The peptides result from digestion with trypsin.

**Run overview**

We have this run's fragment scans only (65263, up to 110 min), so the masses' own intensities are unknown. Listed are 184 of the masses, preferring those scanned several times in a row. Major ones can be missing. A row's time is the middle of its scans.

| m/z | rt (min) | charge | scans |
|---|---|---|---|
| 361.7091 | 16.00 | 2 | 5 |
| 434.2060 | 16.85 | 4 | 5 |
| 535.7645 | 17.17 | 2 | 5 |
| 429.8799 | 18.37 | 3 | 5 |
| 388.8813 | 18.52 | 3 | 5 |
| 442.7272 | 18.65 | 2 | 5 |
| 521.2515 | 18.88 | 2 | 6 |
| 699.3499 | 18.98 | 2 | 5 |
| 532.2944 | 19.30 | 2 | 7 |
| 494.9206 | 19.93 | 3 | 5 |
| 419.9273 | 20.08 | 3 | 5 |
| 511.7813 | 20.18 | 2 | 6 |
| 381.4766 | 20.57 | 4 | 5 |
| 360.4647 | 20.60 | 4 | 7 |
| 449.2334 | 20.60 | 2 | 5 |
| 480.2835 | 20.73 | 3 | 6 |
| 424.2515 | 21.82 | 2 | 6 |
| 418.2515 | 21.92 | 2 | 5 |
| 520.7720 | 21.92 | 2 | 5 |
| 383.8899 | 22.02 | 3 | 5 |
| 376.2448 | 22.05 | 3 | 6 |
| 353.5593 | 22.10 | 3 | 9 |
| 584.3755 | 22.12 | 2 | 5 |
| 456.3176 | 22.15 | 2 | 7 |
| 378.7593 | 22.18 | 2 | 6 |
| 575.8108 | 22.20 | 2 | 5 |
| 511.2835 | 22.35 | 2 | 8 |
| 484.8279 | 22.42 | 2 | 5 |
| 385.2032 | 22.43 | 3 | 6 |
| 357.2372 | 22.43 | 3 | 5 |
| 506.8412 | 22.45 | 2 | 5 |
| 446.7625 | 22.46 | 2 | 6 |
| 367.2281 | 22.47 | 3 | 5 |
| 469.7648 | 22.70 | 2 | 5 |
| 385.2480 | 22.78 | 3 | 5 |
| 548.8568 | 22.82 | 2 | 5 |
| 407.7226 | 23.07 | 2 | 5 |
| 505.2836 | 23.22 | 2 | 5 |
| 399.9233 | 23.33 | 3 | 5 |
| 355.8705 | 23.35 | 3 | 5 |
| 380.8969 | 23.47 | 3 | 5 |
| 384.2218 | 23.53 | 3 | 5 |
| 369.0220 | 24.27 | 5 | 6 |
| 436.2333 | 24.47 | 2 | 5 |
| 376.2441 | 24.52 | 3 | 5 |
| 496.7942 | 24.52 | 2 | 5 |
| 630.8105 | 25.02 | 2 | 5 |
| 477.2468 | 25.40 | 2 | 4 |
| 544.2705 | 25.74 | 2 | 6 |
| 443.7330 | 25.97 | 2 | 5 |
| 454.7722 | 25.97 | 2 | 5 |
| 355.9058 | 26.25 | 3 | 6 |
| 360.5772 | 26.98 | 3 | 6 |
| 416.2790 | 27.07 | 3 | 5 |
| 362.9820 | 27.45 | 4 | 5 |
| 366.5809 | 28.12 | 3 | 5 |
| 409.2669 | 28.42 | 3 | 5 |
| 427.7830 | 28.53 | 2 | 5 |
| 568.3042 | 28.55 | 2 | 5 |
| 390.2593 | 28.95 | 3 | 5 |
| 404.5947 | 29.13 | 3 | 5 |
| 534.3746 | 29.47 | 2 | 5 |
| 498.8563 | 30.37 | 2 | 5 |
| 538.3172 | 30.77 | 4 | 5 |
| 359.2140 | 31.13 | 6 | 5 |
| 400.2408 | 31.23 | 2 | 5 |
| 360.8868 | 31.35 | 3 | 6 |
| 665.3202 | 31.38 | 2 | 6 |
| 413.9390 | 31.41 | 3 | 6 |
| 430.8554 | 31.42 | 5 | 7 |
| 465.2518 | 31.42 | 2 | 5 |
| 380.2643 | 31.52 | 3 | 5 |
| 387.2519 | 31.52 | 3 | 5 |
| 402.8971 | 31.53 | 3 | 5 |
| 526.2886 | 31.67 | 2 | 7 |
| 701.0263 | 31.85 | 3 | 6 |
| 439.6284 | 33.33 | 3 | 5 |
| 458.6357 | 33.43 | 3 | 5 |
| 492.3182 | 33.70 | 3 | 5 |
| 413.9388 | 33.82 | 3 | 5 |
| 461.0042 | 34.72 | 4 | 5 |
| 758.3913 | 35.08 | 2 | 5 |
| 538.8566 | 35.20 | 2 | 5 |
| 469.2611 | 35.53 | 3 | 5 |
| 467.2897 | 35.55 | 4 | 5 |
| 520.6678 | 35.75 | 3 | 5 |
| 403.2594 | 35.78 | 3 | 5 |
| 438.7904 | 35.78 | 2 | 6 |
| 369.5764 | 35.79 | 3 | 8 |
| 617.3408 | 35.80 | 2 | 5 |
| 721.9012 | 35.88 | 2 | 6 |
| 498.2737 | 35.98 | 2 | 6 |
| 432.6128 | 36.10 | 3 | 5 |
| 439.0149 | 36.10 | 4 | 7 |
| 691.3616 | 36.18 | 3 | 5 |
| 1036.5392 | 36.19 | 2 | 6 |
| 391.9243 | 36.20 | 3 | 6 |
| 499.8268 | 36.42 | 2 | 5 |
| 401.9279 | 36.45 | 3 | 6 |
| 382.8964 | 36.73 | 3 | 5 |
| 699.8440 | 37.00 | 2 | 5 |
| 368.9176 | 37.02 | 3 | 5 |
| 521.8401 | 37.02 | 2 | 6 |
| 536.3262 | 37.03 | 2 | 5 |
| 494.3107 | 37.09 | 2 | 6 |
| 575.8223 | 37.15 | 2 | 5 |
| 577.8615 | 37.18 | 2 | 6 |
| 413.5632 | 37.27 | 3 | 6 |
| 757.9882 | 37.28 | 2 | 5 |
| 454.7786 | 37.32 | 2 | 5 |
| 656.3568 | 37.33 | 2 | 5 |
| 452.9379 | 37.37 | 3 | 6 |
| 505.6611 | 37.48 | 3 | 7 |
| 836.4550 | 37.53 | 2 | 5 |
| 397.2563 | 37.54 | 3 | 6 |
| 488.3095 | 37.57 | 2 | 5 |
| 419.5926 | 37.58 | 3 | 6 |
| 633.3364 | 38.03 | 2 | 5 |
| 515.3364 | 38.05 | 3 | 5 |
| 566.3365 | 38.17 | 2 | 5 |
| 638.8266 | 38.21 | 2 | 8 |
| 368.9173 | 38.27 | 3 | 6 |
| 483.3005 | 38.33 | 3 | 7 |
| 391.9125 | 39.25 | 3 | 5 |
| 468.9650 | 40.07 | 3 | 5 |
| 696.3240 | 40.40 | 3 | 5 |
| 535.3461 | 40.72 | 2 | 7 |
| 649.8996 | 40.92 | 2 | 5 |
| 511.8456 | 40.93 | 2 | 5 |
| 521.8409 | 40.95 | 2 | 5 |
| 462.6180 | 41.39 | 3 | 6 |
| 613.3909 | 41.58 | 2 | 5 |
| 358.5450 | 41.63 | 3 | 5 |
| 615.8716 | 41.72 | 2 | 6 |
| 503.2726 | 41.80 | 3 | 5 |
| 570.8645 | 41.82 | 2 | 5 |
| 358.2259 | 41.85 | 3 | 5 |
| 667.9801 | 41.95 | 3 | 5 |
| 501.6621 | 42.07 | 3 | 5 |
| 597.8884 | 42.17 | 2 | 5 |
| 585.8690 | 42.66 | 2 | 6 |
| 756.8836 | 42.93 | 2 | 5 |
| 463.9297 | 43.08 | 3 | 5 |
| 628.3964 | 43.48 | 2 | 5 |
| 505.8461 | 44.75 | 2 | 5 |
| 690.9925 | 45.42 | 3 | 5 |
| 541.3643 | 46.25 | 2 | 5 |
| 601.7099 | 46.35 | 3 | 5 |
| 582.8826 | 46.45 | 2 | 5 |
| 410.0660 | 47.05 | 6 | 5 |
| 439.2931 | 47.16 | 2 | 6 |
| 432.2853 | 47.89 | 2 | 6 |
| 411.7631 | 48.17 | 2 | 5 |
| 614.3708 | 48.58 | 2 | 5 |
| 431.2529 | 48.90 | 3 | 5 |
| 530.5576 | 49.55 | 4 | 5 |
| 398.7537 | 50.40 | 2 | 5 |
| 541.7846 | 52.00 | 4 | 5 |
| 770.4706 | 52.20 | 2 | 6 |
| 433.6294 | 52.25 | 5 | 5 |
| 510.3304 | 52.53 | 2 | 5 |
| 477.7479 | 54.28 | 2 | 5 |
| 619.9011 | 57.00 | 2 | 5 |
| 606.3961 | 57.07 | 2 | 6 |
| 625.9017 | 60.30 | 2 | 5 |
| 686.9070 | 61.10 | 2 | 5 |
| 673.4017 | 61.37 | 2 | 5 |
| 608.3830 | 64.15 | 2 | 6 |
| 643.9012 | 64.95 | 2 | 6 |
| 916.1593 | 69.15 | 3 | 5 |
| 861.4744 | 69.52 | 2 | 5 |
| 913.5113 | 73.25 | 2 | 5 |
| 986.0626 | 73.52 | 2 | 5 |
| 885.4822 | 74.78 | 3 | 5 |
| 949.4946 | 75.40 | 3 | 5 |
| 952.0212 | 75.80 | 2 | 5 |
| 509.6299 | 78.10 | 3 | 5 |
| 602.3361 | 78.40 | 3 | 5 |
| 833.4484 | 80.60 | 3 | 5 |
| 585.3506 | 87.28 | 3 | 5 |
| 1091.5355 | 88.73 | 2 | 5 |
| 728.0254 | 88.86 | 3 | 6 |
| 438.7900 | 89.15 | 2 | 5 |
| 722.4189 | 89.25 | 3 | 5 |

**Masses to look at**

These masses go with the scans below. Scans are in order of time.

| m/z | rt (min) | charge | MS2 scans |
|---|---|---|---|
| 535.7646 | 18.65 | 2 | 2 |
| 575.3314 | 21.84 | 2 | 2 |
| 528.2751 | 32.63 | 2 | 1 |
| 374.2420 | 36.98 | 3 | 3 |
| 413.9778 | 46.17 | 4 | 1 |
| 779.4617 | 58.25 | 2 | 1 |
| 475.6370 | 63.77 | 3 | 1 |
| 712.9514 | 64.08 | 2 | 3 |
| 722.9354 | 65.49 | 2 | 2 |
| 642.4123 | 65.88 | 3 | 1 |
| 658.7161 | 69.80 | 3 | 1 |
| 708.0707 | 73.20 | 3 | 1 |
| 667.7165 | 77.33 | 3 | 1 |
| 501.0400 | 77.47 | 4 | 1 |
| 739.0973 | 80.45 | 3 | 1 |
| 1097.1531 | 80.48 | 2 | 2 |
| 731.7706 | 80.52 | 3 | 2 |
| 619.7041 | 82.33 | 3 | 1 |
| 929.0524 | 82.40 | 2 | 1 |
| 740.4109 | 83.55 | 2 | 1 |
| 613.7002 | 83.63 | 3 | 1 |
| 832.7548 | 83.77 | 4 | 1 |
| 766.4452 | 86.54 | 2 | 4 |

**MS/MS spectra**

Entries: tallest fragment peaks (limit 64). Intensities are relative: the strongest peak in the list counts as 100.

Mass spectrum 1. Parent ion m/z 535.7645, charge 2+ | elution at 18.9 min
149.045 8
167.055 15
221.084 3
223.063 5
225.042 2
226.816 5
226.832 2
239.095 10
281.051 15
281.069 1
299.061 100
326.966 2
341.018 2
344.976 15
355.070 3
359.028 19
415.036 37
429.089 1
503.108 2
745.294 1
Best hit: none found

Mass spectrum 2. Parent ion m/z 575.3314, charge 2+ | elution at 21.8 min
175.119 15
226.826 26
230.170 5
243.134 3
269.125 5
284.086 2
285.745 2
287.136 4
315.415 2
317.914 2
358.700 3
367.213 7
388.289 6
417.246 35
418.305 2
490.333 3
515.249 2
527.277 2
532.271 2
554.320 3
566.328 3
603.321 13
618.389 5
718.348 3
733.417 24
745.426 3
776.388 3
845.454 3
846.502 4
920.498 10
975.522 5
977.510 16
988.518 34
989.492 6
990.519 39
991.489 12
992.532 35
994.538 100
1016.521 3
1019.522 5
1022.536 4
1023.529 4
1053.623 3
Best hit: K[TMTpro]GQDIER
Confidence: 0.70
Fragment assignments:
417.246 y3
733.417 b4
175.119 y1
367.213 b4 2+
618.389 b3
287.136 y2-NH3
846.502 b5
358.700 b4-NH3 2+
490.333 b2
566.328 parent-H2O 2+
515.249 y4-NH3
532.271 y4

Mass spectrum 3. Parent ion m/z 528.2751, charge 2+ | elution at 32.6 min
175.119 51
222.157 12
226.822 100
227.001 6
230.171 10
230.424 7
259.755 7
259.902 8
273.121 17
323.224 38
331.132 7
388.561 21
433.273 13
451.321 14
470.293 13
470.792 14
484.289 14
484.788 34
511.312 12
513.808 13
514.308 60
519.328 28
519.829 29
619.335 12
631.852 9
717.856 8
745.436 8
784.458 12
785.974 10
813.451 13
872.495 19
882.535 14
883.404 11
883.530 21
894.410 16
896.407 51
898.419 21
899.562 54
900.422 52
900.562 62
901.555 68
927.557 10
Best hit: not identified

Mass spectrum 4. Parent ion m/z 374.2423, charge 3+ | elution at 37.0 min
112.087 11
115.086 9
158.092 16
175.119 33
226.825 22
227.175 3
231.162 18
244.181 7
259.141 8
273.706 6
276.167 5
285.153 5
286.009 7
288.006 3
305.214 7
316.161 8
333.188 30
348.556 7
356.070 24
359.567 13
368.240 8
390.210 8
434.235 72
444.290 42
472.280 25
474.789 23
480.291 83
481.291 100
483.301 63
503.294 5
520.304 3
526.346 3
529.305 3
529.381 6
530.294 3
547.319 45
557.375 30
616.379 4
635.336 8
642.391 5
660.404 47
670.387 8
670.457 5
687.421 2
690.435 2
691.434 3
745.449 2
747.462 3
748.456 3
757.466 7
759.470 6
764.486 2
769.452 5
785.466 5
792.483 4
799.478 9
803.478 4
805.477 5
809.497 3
Best hit: [TMTpro]-RLLTGTR
Confidence: 0.99
Fragment assignments:
434.235 y4
660.404 y6
547.319 y5
175.119 y1
557.375 b2-NH3
333.188 y3
231.162 b1 2+
158.092 y1-NH3
112.087 imm. R-NH3
259.141 y2-NH3
316.161 y3-NH3
368.240 parent-H2O 3+
305.214 intact tag
670.457 b3-NH3
642.391 y6-H2O
276.167 y2
529.305 y5-H2O
530.294 y5-NH3

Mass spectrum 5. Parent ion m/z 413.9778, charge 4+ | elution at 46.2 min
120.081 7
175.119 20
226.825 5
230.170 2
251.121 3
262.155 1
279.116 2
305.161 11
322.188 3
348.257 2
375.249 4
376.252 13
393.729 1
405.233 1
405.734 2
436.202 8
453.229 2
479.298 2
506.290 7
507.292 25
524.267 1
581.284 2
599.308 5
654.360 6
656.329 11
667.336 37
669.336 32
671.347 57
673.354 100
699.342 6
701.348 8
Best hit: no confident match

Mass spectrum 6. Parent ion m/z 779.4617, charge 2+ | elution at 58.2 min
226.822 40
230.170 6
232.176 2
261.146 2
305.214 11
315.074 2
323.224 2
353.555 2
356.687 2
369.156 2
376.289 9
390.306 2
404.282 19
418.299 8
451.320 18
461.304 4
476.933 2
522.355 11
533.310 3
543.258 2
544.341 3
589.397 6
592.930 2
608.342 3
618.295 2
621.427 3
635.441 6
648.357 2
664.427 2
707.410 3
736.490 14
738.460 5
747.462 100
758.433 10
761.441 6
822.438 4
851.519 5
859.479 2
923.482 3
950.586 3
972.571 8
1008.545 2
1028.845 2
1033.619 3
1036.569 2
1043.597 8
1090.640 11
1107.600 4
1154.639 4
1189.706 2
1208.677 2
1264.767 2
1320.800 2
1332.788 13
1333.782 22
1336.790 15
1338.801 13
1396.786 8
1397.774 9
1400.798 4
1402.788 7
Best hit: [TMTpro]-MSAIESIAK[TMTpro]
Confidence: 0.45
Fragment assignments:
451.320 y1
305.214 intact tag
522.355 y2
635.441 y3
851.519 y5
1107.600 b8
923.482 b6
707.410 b4
1036.569 b7

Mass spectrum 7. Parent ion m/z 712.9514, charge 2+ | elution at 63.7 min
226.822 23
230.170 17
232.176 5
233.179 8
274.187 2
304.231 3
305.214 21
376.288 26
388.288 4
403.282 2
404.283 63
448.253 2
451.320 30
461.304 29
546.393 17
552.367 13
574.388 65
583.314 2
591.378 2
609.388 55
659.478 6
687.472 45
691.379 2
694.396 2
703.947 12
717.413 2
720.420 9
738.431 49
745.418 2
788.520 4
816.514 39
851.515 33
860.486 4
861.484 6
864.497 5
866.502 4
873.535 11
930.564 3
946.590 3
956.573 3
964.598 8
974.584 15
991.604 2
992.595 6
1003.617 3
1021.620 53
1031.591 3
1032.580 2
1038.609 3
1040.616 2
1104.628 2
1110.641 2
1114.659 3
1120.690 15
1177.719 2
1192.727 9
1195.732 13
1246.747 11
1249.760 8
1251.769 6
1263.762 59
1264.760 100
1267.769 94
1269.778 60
Best hit: [TMTpro]-VGLIEGTK[TMTpro]
Confidence: 0.99
Fragment assignments:
574.388 b3
404.283 b1
609.388 y3
1021.620 y7
738.431 y4
687.472 b4
816.514 b5
851.515 y5
451.320 y1
461.304 b2
376.288 a1
305.214 intact tag
546.393 a3
974.584 b7
552.367 y2
703.947 parent-H2O 2+
873.535 b6
720.420 y4-H2O
964.598 y6
659.478 a4
788.520 a5
946.590 y6-H2O
1003.617 y7-H2O
956.573 b7-H2O
591.378 y3-H2O

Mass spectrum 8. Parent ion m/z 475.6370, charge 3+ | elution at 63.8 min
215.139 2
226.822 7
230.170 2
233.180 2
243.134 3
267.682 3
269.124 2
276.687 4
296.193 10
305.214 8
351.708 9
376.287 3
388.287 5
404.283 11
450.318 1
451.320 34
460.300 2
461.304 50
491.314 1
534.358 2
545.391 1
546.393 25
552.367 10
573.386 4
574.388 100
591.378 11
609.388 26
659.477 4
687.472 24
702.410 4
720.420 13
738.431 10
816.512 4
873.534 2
The same neutral mass as scan 7, at another charge and at about the same time. The peaks in common include that scan's b3, b4, b5, b6, y1, y2, y3 and y4.
Best hit: [TMTpro]-VGLIEGTK[TMTpro]
Confidence: 0.99
Fragment assignments:
574.388 b3
461.304 b2
451.320 y1
609.388 y3
546.393 a3
687.472 b4
720.420 y4-H2O
591.378 y3-H2O
404.283 b1
552.367 y2
738.431 y4
296.193 y3-H2O 2+
305.214 intact tag
659.477 a4
276.687 y2 2+
816.512 b5
376.287 a1
243.134 int IE
267.682 y2-H2O 2+
534.358 y2-H2O
873.534 b6
215.139 int IE-CO

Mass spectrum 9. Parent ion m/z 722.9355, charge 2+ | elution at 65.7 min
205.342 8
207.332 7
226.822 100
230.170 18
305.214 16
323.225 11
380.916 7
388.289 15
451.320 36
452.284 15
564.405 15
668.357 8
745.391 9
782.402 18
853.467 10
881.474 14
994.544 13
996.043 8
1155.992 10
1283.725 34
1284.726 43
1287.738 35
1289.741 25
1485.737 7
Best hit: [TMTpro]-FSENVLK[TMTpro]
Confidence: 0.98
Fragment assignments:
451.320 y1
782.402 b4
305.214 intact tag
452.284 b1
564.405 y2
881.474 b5
668.357 b3

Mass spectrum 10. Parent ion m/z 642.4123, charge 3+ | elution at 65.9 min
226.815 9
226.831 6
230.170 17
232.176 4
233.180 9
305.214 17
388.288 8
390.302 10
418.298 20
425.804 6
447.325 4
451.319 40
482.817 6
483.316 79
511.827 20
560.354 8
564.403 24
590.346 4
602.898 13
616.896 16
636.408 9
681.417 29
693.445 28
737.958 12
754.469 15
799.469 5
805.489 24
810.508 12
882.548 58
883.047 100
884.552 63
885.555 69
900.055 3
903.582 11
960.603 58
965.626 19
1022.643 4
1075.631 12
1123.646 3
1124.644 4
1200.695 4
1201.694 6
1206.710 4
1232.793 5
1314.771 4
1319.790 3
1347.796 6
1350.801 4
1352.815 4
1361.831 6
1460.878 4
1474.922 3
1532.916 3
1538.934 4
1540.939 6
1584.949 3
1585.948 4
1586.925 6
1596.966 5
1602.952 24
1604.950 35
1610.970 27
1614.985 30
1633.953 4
Best hit: [TMTpro]-IK[TMTpro]DGPIELK[TMTpro]
Confidence: 0.99
Fragment assignments:
483.316 b3 2+
960.603 y6
451.319 y1
681.417 b7 2+
693.445 y3
564.403 y2
418.298 b1
511.827 b4 2+
965.626 b3
305.214 intact tag
616.896 b6 2+
754.469 y8 2+
1075.631 y7
737.958 b8 2+
903.582 y5
390.302 a1
636.408 parent-H2O 3+
560.354 b5 2+
1361.831 b7
425.804 b2 2+
1232.793 b6
1022.643 b4
1474.922 b8

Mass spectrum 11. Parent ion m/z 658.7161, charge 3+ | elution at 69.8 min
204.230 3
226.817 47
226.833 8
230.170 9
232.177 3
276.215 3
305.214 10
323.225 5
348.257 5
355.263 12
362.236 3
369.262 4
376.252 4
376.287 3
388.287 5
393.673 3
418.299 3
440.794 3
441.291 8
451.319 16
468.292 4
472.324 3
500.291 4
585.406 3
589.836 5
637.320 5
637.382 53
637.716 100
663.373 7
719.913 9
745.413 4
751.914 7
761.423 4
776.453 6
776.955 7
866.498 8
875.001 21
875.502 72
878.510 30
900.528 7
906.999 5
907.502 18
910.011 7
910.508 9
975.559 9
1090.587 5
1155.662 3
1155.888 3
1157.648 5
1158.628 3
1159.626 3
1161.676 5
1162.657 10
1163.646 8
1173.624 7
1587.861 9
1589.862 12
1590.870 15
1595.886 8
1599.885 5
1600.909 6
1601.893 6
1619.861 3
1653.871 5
Best hit: [TMTpro]-K[TMTpro]M[Oxidation]DENFLLIAR
Confidence: 0.90
Fragment assignments:
637.716 parent-CH4SO 3+ M+1
637.382 parent-CH4SO 3+
305.214 intact tag
975.559 y8
1173.624 y10-CH4SO
900.528 b10 2+
751.914 b7 2+
1090.587 y9
500.291 b3 2+
369.262 b1 2+
585.406 y5
472.324 y4

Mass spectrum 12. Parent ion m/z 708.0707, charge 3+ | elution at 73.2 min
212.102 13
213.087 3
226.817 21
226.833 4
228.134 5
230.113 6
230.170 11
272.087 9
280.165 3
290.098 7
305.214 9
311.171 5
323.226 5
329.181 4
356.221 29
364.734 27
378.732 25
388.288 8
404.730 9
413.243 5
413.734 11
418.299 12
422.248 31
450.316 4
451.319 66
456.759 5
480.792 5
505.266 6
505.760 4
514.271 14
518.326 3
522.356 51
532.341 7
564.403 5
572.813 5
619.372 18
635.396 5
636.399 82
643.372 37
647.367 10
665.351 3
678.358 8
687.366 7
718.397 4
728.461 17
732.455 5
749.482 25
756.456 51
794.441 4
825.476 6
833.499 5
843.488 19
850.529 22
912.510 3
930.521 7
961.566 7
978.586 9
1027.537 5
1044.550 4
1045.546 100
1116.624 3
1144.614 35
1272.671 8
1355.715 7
Best hit: [TMTpro]-ID[Dehydrated]QLSSDVQTLNAK[TMTpro]
Confidence: 0.90
Fragment assignments:
1045.546 b7
636.399 y3
451.319 y1
756.456 b4
522.356 y2
643.372 b3
1144.614 b8
749.482 y4
850.529 y5
843.488 b5
619.372 y3-NH3
728.461 a4
212.102 int QT-H2O
418.299 b1
978.586 y6
305.214 intact tag
272.087 int SSD-H2O
1272.671 b9
930.521 b6
290.098 int SSD
1355.715 b10-H2O
961.566 y6-NH3
825.476 b5-H2O
230.113 int QT
732.455 y4-NH3
833.499 y5-NH3
1027.537 b7-H2O
228.134 int VQ
480.792 y6-H2O 2+
311.171 int QLS-H2O
329.181 int QLS
1116.624 a8
912.510 b6-H2O

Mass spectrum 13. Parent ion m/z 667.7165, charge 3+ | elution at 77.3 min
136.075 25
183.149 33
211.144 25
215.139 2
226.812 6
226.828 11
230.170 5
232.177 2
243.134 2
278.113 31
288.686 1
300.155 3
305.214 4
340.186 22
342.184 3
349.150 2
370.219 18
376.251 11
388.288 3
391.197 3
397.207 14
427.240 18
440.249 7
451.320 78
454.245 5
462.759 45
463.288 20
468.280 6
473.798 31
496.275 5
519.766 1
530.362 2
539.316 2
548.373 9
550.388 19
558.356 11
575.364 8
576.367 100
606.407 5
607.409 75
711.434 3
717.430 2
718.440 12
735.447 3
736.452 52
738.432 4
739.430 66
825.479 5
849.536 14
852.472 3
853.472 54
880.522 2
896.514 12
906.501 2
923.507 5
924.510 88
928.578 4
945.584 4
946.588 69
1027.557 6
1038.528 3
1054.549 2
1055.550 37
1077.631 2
Best hit: [TMTpro]-ASIYNAMPLEGVK[TMTpro]
Confidence: 0.99
Fragment assignments:
576.367 b3
924.510 b6
451.320 y1
607.409 y3
946.588 y6
739.430 b4
853.472 b5
736.452 y4
1055.550 b7
183.149 int PL-CO
278.113 int YN
473.798 y6 2+
136.075 imm. Y
211.144 int PL
340.186 int PLE
550.388 y2
849.536 y5
397.207 int PLEG
718.440 y4-H2O
896.514 a6
376.251 b1
558.356 b3-H2O
548.373 a3
1027.557 a7
825.479 a5
496.275 int PLEGV
928.578 y6-H2O
305.214 intact tag
711.434 a4
342.184 int MPL
1038.528 b7-NH3
391.197 int IYN
300.155 int LEG
349.150 int YNA
539.316 y7 2+
906.501 b6-H2O
243.134 int LE
1077.631 y7
215.139 int LE-CO

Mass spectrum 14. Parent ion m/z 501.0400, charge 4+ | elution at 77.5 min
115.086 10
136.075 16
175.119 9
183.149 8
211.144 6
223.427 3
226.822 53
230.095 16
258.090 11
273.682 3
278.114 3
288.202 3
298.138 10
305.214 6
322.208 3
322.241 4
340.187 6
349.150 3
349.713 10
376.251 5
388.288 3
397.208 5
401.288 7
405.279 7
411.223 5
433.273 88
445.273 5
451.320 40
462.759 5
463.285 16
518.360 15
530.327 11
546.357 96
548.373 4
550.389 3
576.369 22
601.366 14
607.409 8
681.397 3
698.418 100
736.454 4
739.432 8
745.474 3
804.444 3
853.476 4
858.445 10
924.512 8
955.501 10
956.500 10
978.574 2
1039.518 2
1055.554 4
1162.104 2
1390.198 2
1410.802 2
The same neutral mass as scan 13, in a different charge state and at about the same time. The peaks in common include scan 13's b4, b5, b6, b7, y1, y2, y3 and y4.
Best hit: [TMTpro]-ASIYNAMPLEGVK[TMTpro]
Confidence: 0.99
Fragment assignments:
451.320 y1
576.369 b3
463.285 b2
136.075 imm. Y
739.432 b4
607.409 y3
924.512 b6
305.214 intact tag
340.187 int PLE
376.251 b1
445.273 b2-H2O
397.208 int PLEG
736.454 y4
1055.554 b7
548.373 a3
853.476 b5
349.150 int YNA
804.444 y12-H2O 2+
550.389 y2

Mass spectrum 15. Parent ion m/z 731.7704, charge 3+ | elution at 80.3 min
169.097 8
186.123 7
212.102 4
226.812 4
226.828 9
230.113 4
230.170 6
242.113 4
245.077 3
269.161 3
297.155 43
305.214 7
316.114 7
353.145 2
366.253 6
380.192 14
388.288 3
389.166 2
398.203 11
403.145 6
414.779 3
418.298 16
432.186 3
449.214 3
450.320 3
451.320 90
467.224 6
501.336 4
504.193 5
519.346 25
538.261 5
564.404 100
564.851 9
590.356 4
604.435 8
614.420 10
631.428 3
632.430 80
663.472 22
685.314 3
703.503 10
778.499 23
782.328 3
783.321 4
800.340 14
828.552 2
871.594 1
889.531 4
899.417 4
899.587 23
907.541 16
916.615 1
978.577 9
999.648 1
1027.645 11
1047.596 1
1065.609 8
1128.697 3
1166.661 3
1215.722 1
Best hit: [TMTpro]-LTIVPAQTSAEDVLK[TMTpro]
Confidence: 0.99
Fragment assignments:
564.404 y2
451.320 y1
632.430 b3
297.155 int PAQ
519.346 b2
778.499 y4
899.587 b6
663.472 y3
418.298 b1
907.541 y5
1027.645 b7
398.203 int PAQT
614.420 b3-H2O
978.577 y6
1065.609 y7
169.097 int PA
604.435 a3
305.214 intact tag
316.114 int AED
403.145 int SAED
501.336 b2-H2O
212.102 int QT-H2O
230.113 int QT
889.531 y5-H2O
1166.661 y8
245.077 int ED
1128.697 b8
389.166 int TSAE
828.552 b5
871.594 a6
1215.722 b9
1047.596 y7-H2O
999.648 a7

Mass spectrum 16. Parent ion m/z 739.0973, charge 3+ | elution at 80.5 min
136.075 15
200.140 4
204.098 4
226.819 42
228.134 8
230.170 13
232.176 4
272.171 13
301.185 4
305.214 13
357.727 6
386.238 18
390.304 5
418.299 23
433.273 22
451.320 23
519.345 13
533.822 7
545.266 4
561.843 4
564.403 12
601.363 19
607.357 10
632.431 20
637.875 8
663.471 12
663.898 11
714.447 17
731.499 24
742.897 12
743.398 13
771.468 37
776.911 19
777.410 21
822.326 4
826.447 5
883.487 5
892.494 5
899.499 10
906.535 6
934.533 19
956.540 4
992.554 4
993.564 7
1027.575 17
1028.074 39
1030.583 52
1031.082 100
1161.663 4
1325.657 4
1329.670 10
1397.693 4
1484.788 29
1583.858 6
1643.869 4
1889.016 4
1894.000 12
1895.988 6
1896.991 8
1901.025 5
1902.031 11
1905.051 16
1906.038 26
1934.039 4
Compared with scan 15, this peptide measures about 21.98 Da heavier. The peaks in common include that scan's b1, b2, b3, y1, y2 and y3.
Best hit: [TMTpro]-LTIVPAQTSAEDVLK[TMTpro], carrying a sodium ion in place of a proton (+21.982 Da) at an undetermined site
Confidence: 0.90
Fragment assignments:
1484.788 y11
731.499 b4
451.320 y1
418.299 b1
632.431 b3
743.398 y11 2+ M+1
519.345 b2
305.214 intact tag
742.897 y11 2+
663.471 y3
564.403 y2
899.499 y14 2+
1583.858 y12
390.304 a1

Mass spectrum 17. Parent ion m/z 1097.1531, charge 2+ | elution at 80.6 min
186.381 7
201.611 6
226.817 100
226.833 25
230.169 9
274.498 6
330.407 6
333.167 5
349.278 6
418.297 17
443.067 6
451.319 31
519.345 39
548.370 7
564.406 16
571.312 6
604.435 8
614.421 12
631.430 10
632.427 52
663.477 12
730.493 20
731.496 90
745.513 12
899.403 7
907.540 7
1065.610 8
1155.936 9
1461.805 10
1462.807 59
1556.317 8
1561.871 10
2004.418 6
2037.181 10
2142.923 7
Same neutral mass as scan 15, in a different charge state and at about the same time. Recurring here: scan 15's b1, b2, b3, y1, y2, y3, y5 and y7.
Best hit: [TMTpro]-LTIVPAQTSAEDVLK[TMTpro]
Confidence: 0.99
Fragment assignments:
731.496 b4
1462.807 y11
632.427 b3
519.345 b2
451.319 y1
418.297 b1
564.406 y2
614.421 b3-H2O
663.477 y3
1561.871 y12
1065.610 y7
604.435 a3
907.540 y5

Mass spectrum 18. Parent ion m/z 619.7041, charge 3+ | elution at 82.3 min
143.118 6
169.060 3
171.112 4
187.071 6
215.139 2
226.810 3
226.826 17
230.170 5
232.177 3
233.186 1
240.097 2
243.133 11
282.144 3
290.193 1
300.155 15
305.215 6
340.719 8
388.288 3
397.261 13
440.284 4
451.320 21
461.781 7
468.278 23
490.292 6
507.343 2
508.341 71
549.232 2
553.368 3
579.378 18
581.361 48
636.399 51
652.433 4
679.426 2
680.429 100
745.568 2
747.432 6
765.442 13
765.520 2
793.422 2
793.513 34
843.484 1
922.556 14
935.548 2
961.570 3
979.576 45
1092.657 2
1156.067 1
Best hit: [TMTpro]-YIVIEGLEGAGK[TMTpro]
Confidence: 0.99
Fragment assignments:
680.429 b3
508.341 y2
636.399 y4
581.361 b2
979.576 b6
793.513 b4
468.278 b1
451.320 y1
579.378 y3
300.155 int IEG
922.556 b5
765.442 y5
243.133 int IE
305.215 intact tag
747.432 y5-H2O
143.118 int GL-CO
187.071 int EG
440.284 a1
652.433 a3
171.112 int GL
169.060 int EG-H2O
553.368 a2
282.144 int IEG-H2O
961.570 b6-H2O
1092.657 b7
935.548 y7
765.520 a4
215.139 int IE-CO
290.193 y3 2+

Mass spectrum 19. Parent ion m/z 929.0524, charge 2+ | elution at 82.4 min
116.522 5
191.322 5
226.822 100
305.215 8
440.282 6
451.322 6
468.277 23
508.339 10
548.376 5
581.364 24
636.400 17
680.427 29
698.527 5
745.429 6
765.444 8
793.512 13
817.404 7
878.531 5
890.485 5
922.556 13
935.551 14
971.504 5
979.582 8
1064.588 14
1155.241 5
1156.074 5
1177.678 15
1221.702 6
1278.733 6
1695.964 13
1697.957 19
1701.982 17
Same neutral mass as scan 18, at another charge and at about the same time. Recurring here: scan 18's b4, b5, b6, y1, y2, y4, y5 and y7.
Best hit: [TMTpro]-YIVIEGLEGAGK[TMTpro]
Confidence: 0.99
Fragment assignments:
680.427 b3
581.364 b2
468.277 b1
636.400 y4
1177.678 y9
935.551 y7
1064.588 y8
793.512 b4
922.556 b5
508.339 y2
305.215 intact tag
765.444 y5
979.582 b6
440.282 a1
1221.702 b8
1278.733 b9
451.322 y1
878.531 y6

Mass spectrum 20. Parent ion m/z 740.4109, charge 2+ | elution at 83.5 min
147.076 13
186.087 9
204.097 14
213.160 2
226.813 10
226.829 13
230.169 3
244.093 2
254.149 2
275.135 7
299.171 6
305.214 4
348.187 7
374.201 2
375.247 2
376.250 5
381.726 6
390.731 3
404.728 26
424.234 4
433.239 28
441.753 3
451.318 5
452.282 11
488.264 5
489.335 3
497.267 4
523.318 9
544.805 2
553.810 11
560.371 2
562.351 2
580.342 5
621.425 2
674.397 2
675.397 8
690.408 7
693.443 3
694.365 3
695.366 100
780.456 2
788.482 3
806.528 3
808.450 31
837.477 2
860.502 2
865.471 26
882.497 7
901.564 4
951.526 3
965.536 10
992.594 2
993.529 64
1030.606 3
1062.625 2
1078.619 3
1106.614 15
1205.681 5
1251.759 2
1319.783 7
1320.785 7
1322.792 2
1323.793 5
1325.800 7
Best hit: [TMTpro]-FAGDLGQLVAGQ
Confidence: 0.99
Fragment assignments:
695.366 b4
993.529 b7
808.450 b5
865.471 b6
1106.614 b8
204.097 y2
147.076 y1
452.282 b1
965.536 a7
523.318 b2
186.087 y2-H2O
275.135 y3
299.171 int LGQ
580.342 b3
1205.681 b9
305.214 intact tag
1078.619 a8
213.160 int LV
244.093 int AGD
780.456 a5
374.201 y4
837.477 a6

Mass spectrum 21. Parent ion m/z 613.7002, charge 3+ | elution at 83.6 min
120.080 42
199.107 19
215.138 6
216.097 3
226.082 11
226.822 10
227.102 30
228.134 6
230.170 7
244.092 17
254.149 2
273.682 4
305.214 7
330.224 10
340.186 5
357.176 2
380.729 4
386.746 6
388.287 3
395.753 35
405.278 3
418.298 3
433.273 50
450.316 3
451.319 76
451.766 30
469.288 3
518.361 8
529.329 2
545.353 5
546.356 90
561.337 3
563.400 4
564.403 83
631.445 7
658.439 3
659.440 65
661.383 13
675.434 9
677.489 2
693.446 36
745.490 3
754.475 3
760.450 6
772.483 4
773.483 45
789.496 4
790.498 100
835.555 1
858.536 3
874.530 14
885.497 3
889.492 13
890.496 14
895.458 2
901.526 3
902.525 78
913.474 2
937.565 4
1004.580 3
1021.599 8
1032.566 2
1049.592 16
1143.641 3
Best hit: [TMTpro]-QLLNEFPELK[TMTpro]
Confidence: 0.99
Fragment assignments:
790.498 y4
546.356 b2
564.403 y2
902.525 b5
451.319 y1
659.440 b3
433.273 b1
773.483 b4
120.080 imm. F
693.446 y3
395.753 y4 2+
227.102 int PE
199.107 int PE-CO
244.092 int NE
1049.592 b6
874.530 a5
226.082 int NE-H2O
675.434 y3-H2O
1021.599 a6
518.361 a2
631.445 a3
305.214 intact tag
228.134 int LN
386.746 y4-H2O 2+
340.186 int PEL
772.483 y4-H2O
937.565 y5
745.490 a4
216.097 int NE-CO
469.288 y5 2+
405.278 a1
885.497 b5-NH3
1032.566 b6-NH3
357.176 int LNE
529.329 b2-NH3
Probable second peptide in the scan: [TMTpro]-LENVEIGTILK[TMTpro] [z=3] - b3 661.383, y3 677.489, b4 760.450, y5 835.555, b5 889.492

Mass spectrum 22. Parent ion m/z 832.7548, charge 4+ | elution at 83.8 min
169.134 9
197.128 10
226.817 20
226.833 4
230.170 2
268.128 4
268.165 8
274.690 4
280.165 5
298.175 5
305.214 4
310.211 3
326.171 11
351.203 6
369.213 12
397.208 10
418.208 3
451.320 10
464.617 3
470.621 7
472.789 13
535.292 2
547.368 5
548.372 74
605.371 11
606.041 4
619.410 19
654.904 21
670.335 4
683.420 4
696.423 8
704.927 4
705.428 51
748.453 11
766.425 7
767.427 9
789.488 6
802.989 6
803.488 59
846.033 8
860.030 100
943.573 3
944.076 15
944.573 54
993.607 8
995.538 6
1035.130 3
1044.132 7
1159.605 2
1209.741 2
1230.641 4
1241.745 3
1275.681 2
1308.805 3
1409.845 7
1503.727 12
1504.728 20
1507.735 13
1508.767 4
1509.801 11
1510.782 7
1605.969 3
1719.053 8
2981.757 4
Best hit: [TMTpro]-TEEIK[TMTpro]VTPVIPAVTPSIPVEAPK[TMTpro]
Confidence: 0.99
Fragment assignments:
860.030 b10 2+
548.372 y2
803.488 b9 2+
944.573 y6
705.428 b7 2+
654.904 b6 2+
619.410 y3
944.076 b12 2+
472.789 y6 2+
369.213 int PAVT
748.453 y4
326.171 int PVE
605.371 b5 2+
197.128 int PV
397.208 int PVEA
451.320 y1
169.134 int PV-CO
696.423 b7-H2O 2+
993.607 b13 2+
268.165 int PAV
1719.053 b10
1044.132 b14 2+
1409.845 b7
280.165 int VTP-H2O
298.175 int VTP
274.690 y2 2+
305.214 intact tag
1308.805 b6
1241.745 y9
1605.969 b9
1035.130 b14-H2O 2+
310.211 y3 2+
1209.741 b5

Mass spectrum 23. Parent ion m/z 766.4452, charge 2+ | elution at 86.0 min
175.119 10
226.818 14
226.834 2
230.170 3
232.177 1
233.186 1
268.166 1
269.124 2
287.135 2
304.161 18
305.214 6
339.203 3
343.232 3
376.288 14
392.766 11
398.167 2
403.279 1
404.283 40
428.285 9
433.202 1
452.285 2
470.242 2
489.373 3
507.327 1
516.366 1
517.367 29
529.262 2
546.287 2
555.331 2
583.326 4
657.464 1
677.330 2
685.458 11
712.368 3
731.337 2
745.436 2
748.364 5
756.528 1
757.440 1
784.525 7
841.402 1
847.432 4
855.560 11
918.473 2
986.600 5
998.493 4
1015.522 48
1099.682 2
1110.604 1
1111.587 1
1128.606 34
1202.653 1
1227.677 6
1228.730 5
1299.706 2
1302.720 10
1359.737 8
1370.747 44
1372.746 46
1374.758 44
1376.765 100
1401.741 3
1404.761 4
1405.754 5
Best hit: [TMTpro]-VLPAVAMLEER
Confidence: 0.99
Fragment assignments:
1015.522 y9
404.283 b1
1128.606 y10
517.367 b2
304.161 y2
376.288 a1
685.458 b4
855.560 b6
175.119 y1
784.525 b5
305.214 intact tag
986.600 b7
1228.730 b9
748.364 y6
847.432 y7
998.493 y9-NH3
583.326 int PAVAML
489.373 a2
339.203 int PAVA
918.473 y8
470.242 int PAVAM
1099.682 b8
529.262 y4-NH3
546.287 y4
287.135 y2-NH3
677.330 y5
731.337 y6-NH3
268.166 int PAV
756.528 a5
1111.587 y10-NH3
1110.604 y10-H2O
433.202 y3
657.464 a4
757.440 parent-H2O 2+

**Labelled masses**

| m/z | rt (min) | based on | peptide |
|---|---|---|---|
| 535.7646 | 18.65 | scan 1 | unassigned |
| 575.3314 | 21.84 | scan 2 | K[TMTpro]GQDIER (uncertain) |
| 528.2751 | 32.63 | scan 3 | unassigned |
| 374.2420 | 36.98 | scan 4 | [TMTpro]-RLLTGTR |
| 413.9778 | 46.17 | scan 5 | unassigned |
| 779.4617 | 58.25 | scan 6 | [TMTpro]-MSAIESIAK[TMTpro] (only a guess) |
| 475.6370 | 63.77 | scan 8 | [TMTpro]-VGLIEGTK[TMTpro] |
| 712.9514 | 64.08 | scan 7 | [TMTpro]-VGLIEGTK[TMTpro] |
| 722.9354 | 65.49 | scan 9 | [TMTpro]-FSENVLK[TMTpro] |
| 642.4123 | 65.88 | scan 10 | [TMTpro]-IK[TMTpro]DGPIELK[TMTpro] |
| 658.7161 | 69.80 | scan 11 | [TMTpro]-K[TMTpro]M[Oxidation]DENFLLIAR |
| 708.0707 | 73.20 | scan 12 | [TMTpro]-ID[Dehydrated]QLSSDVQTLNAK[TMTpro] |
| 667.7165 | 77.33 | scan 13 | [TMTpro]-ASIYNAMPLEGVK[TMTpro] |
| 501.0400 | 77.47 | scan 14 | [TMTpro]-ASIYNAMPLEGVK[TMTpro] |
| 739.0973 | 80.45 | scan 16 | [TMTpro]-LTIVPAQTSAEDVLK[TMTpro] and a sodium ion in place of a proton (+21.982 Da), position not fixed by the fragments |
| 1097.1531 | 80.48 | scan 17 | [TMTpro]-LTIVPAQTSAEDVLK[TMTpro] |
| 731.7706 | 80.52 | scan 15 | [TMTpro]-LTIVPAQTSAEDVLK[TMTpro] |
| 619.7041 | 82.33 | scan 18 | [TMTpro]-YIVIEGLEGAGK[TMTpro] |
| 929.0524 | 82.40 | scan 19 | [TMTpro]-YIVIEGLEGAGK[TMTpro] |
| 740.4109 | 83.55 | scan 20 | [TMTpro]-FAGDLGQLVAGQ |
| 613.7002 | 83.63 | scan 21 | [TMTpro]-QLLNEFPELK[TMTpro] |
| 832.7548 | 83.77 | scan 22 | [TMTpro]-TEEIK[TMTpro]VTPVIPAVTPSIPVEAPK[TMTpro] |
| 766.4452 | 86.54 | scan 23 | [TMTpro]-VLPAVAMLEER |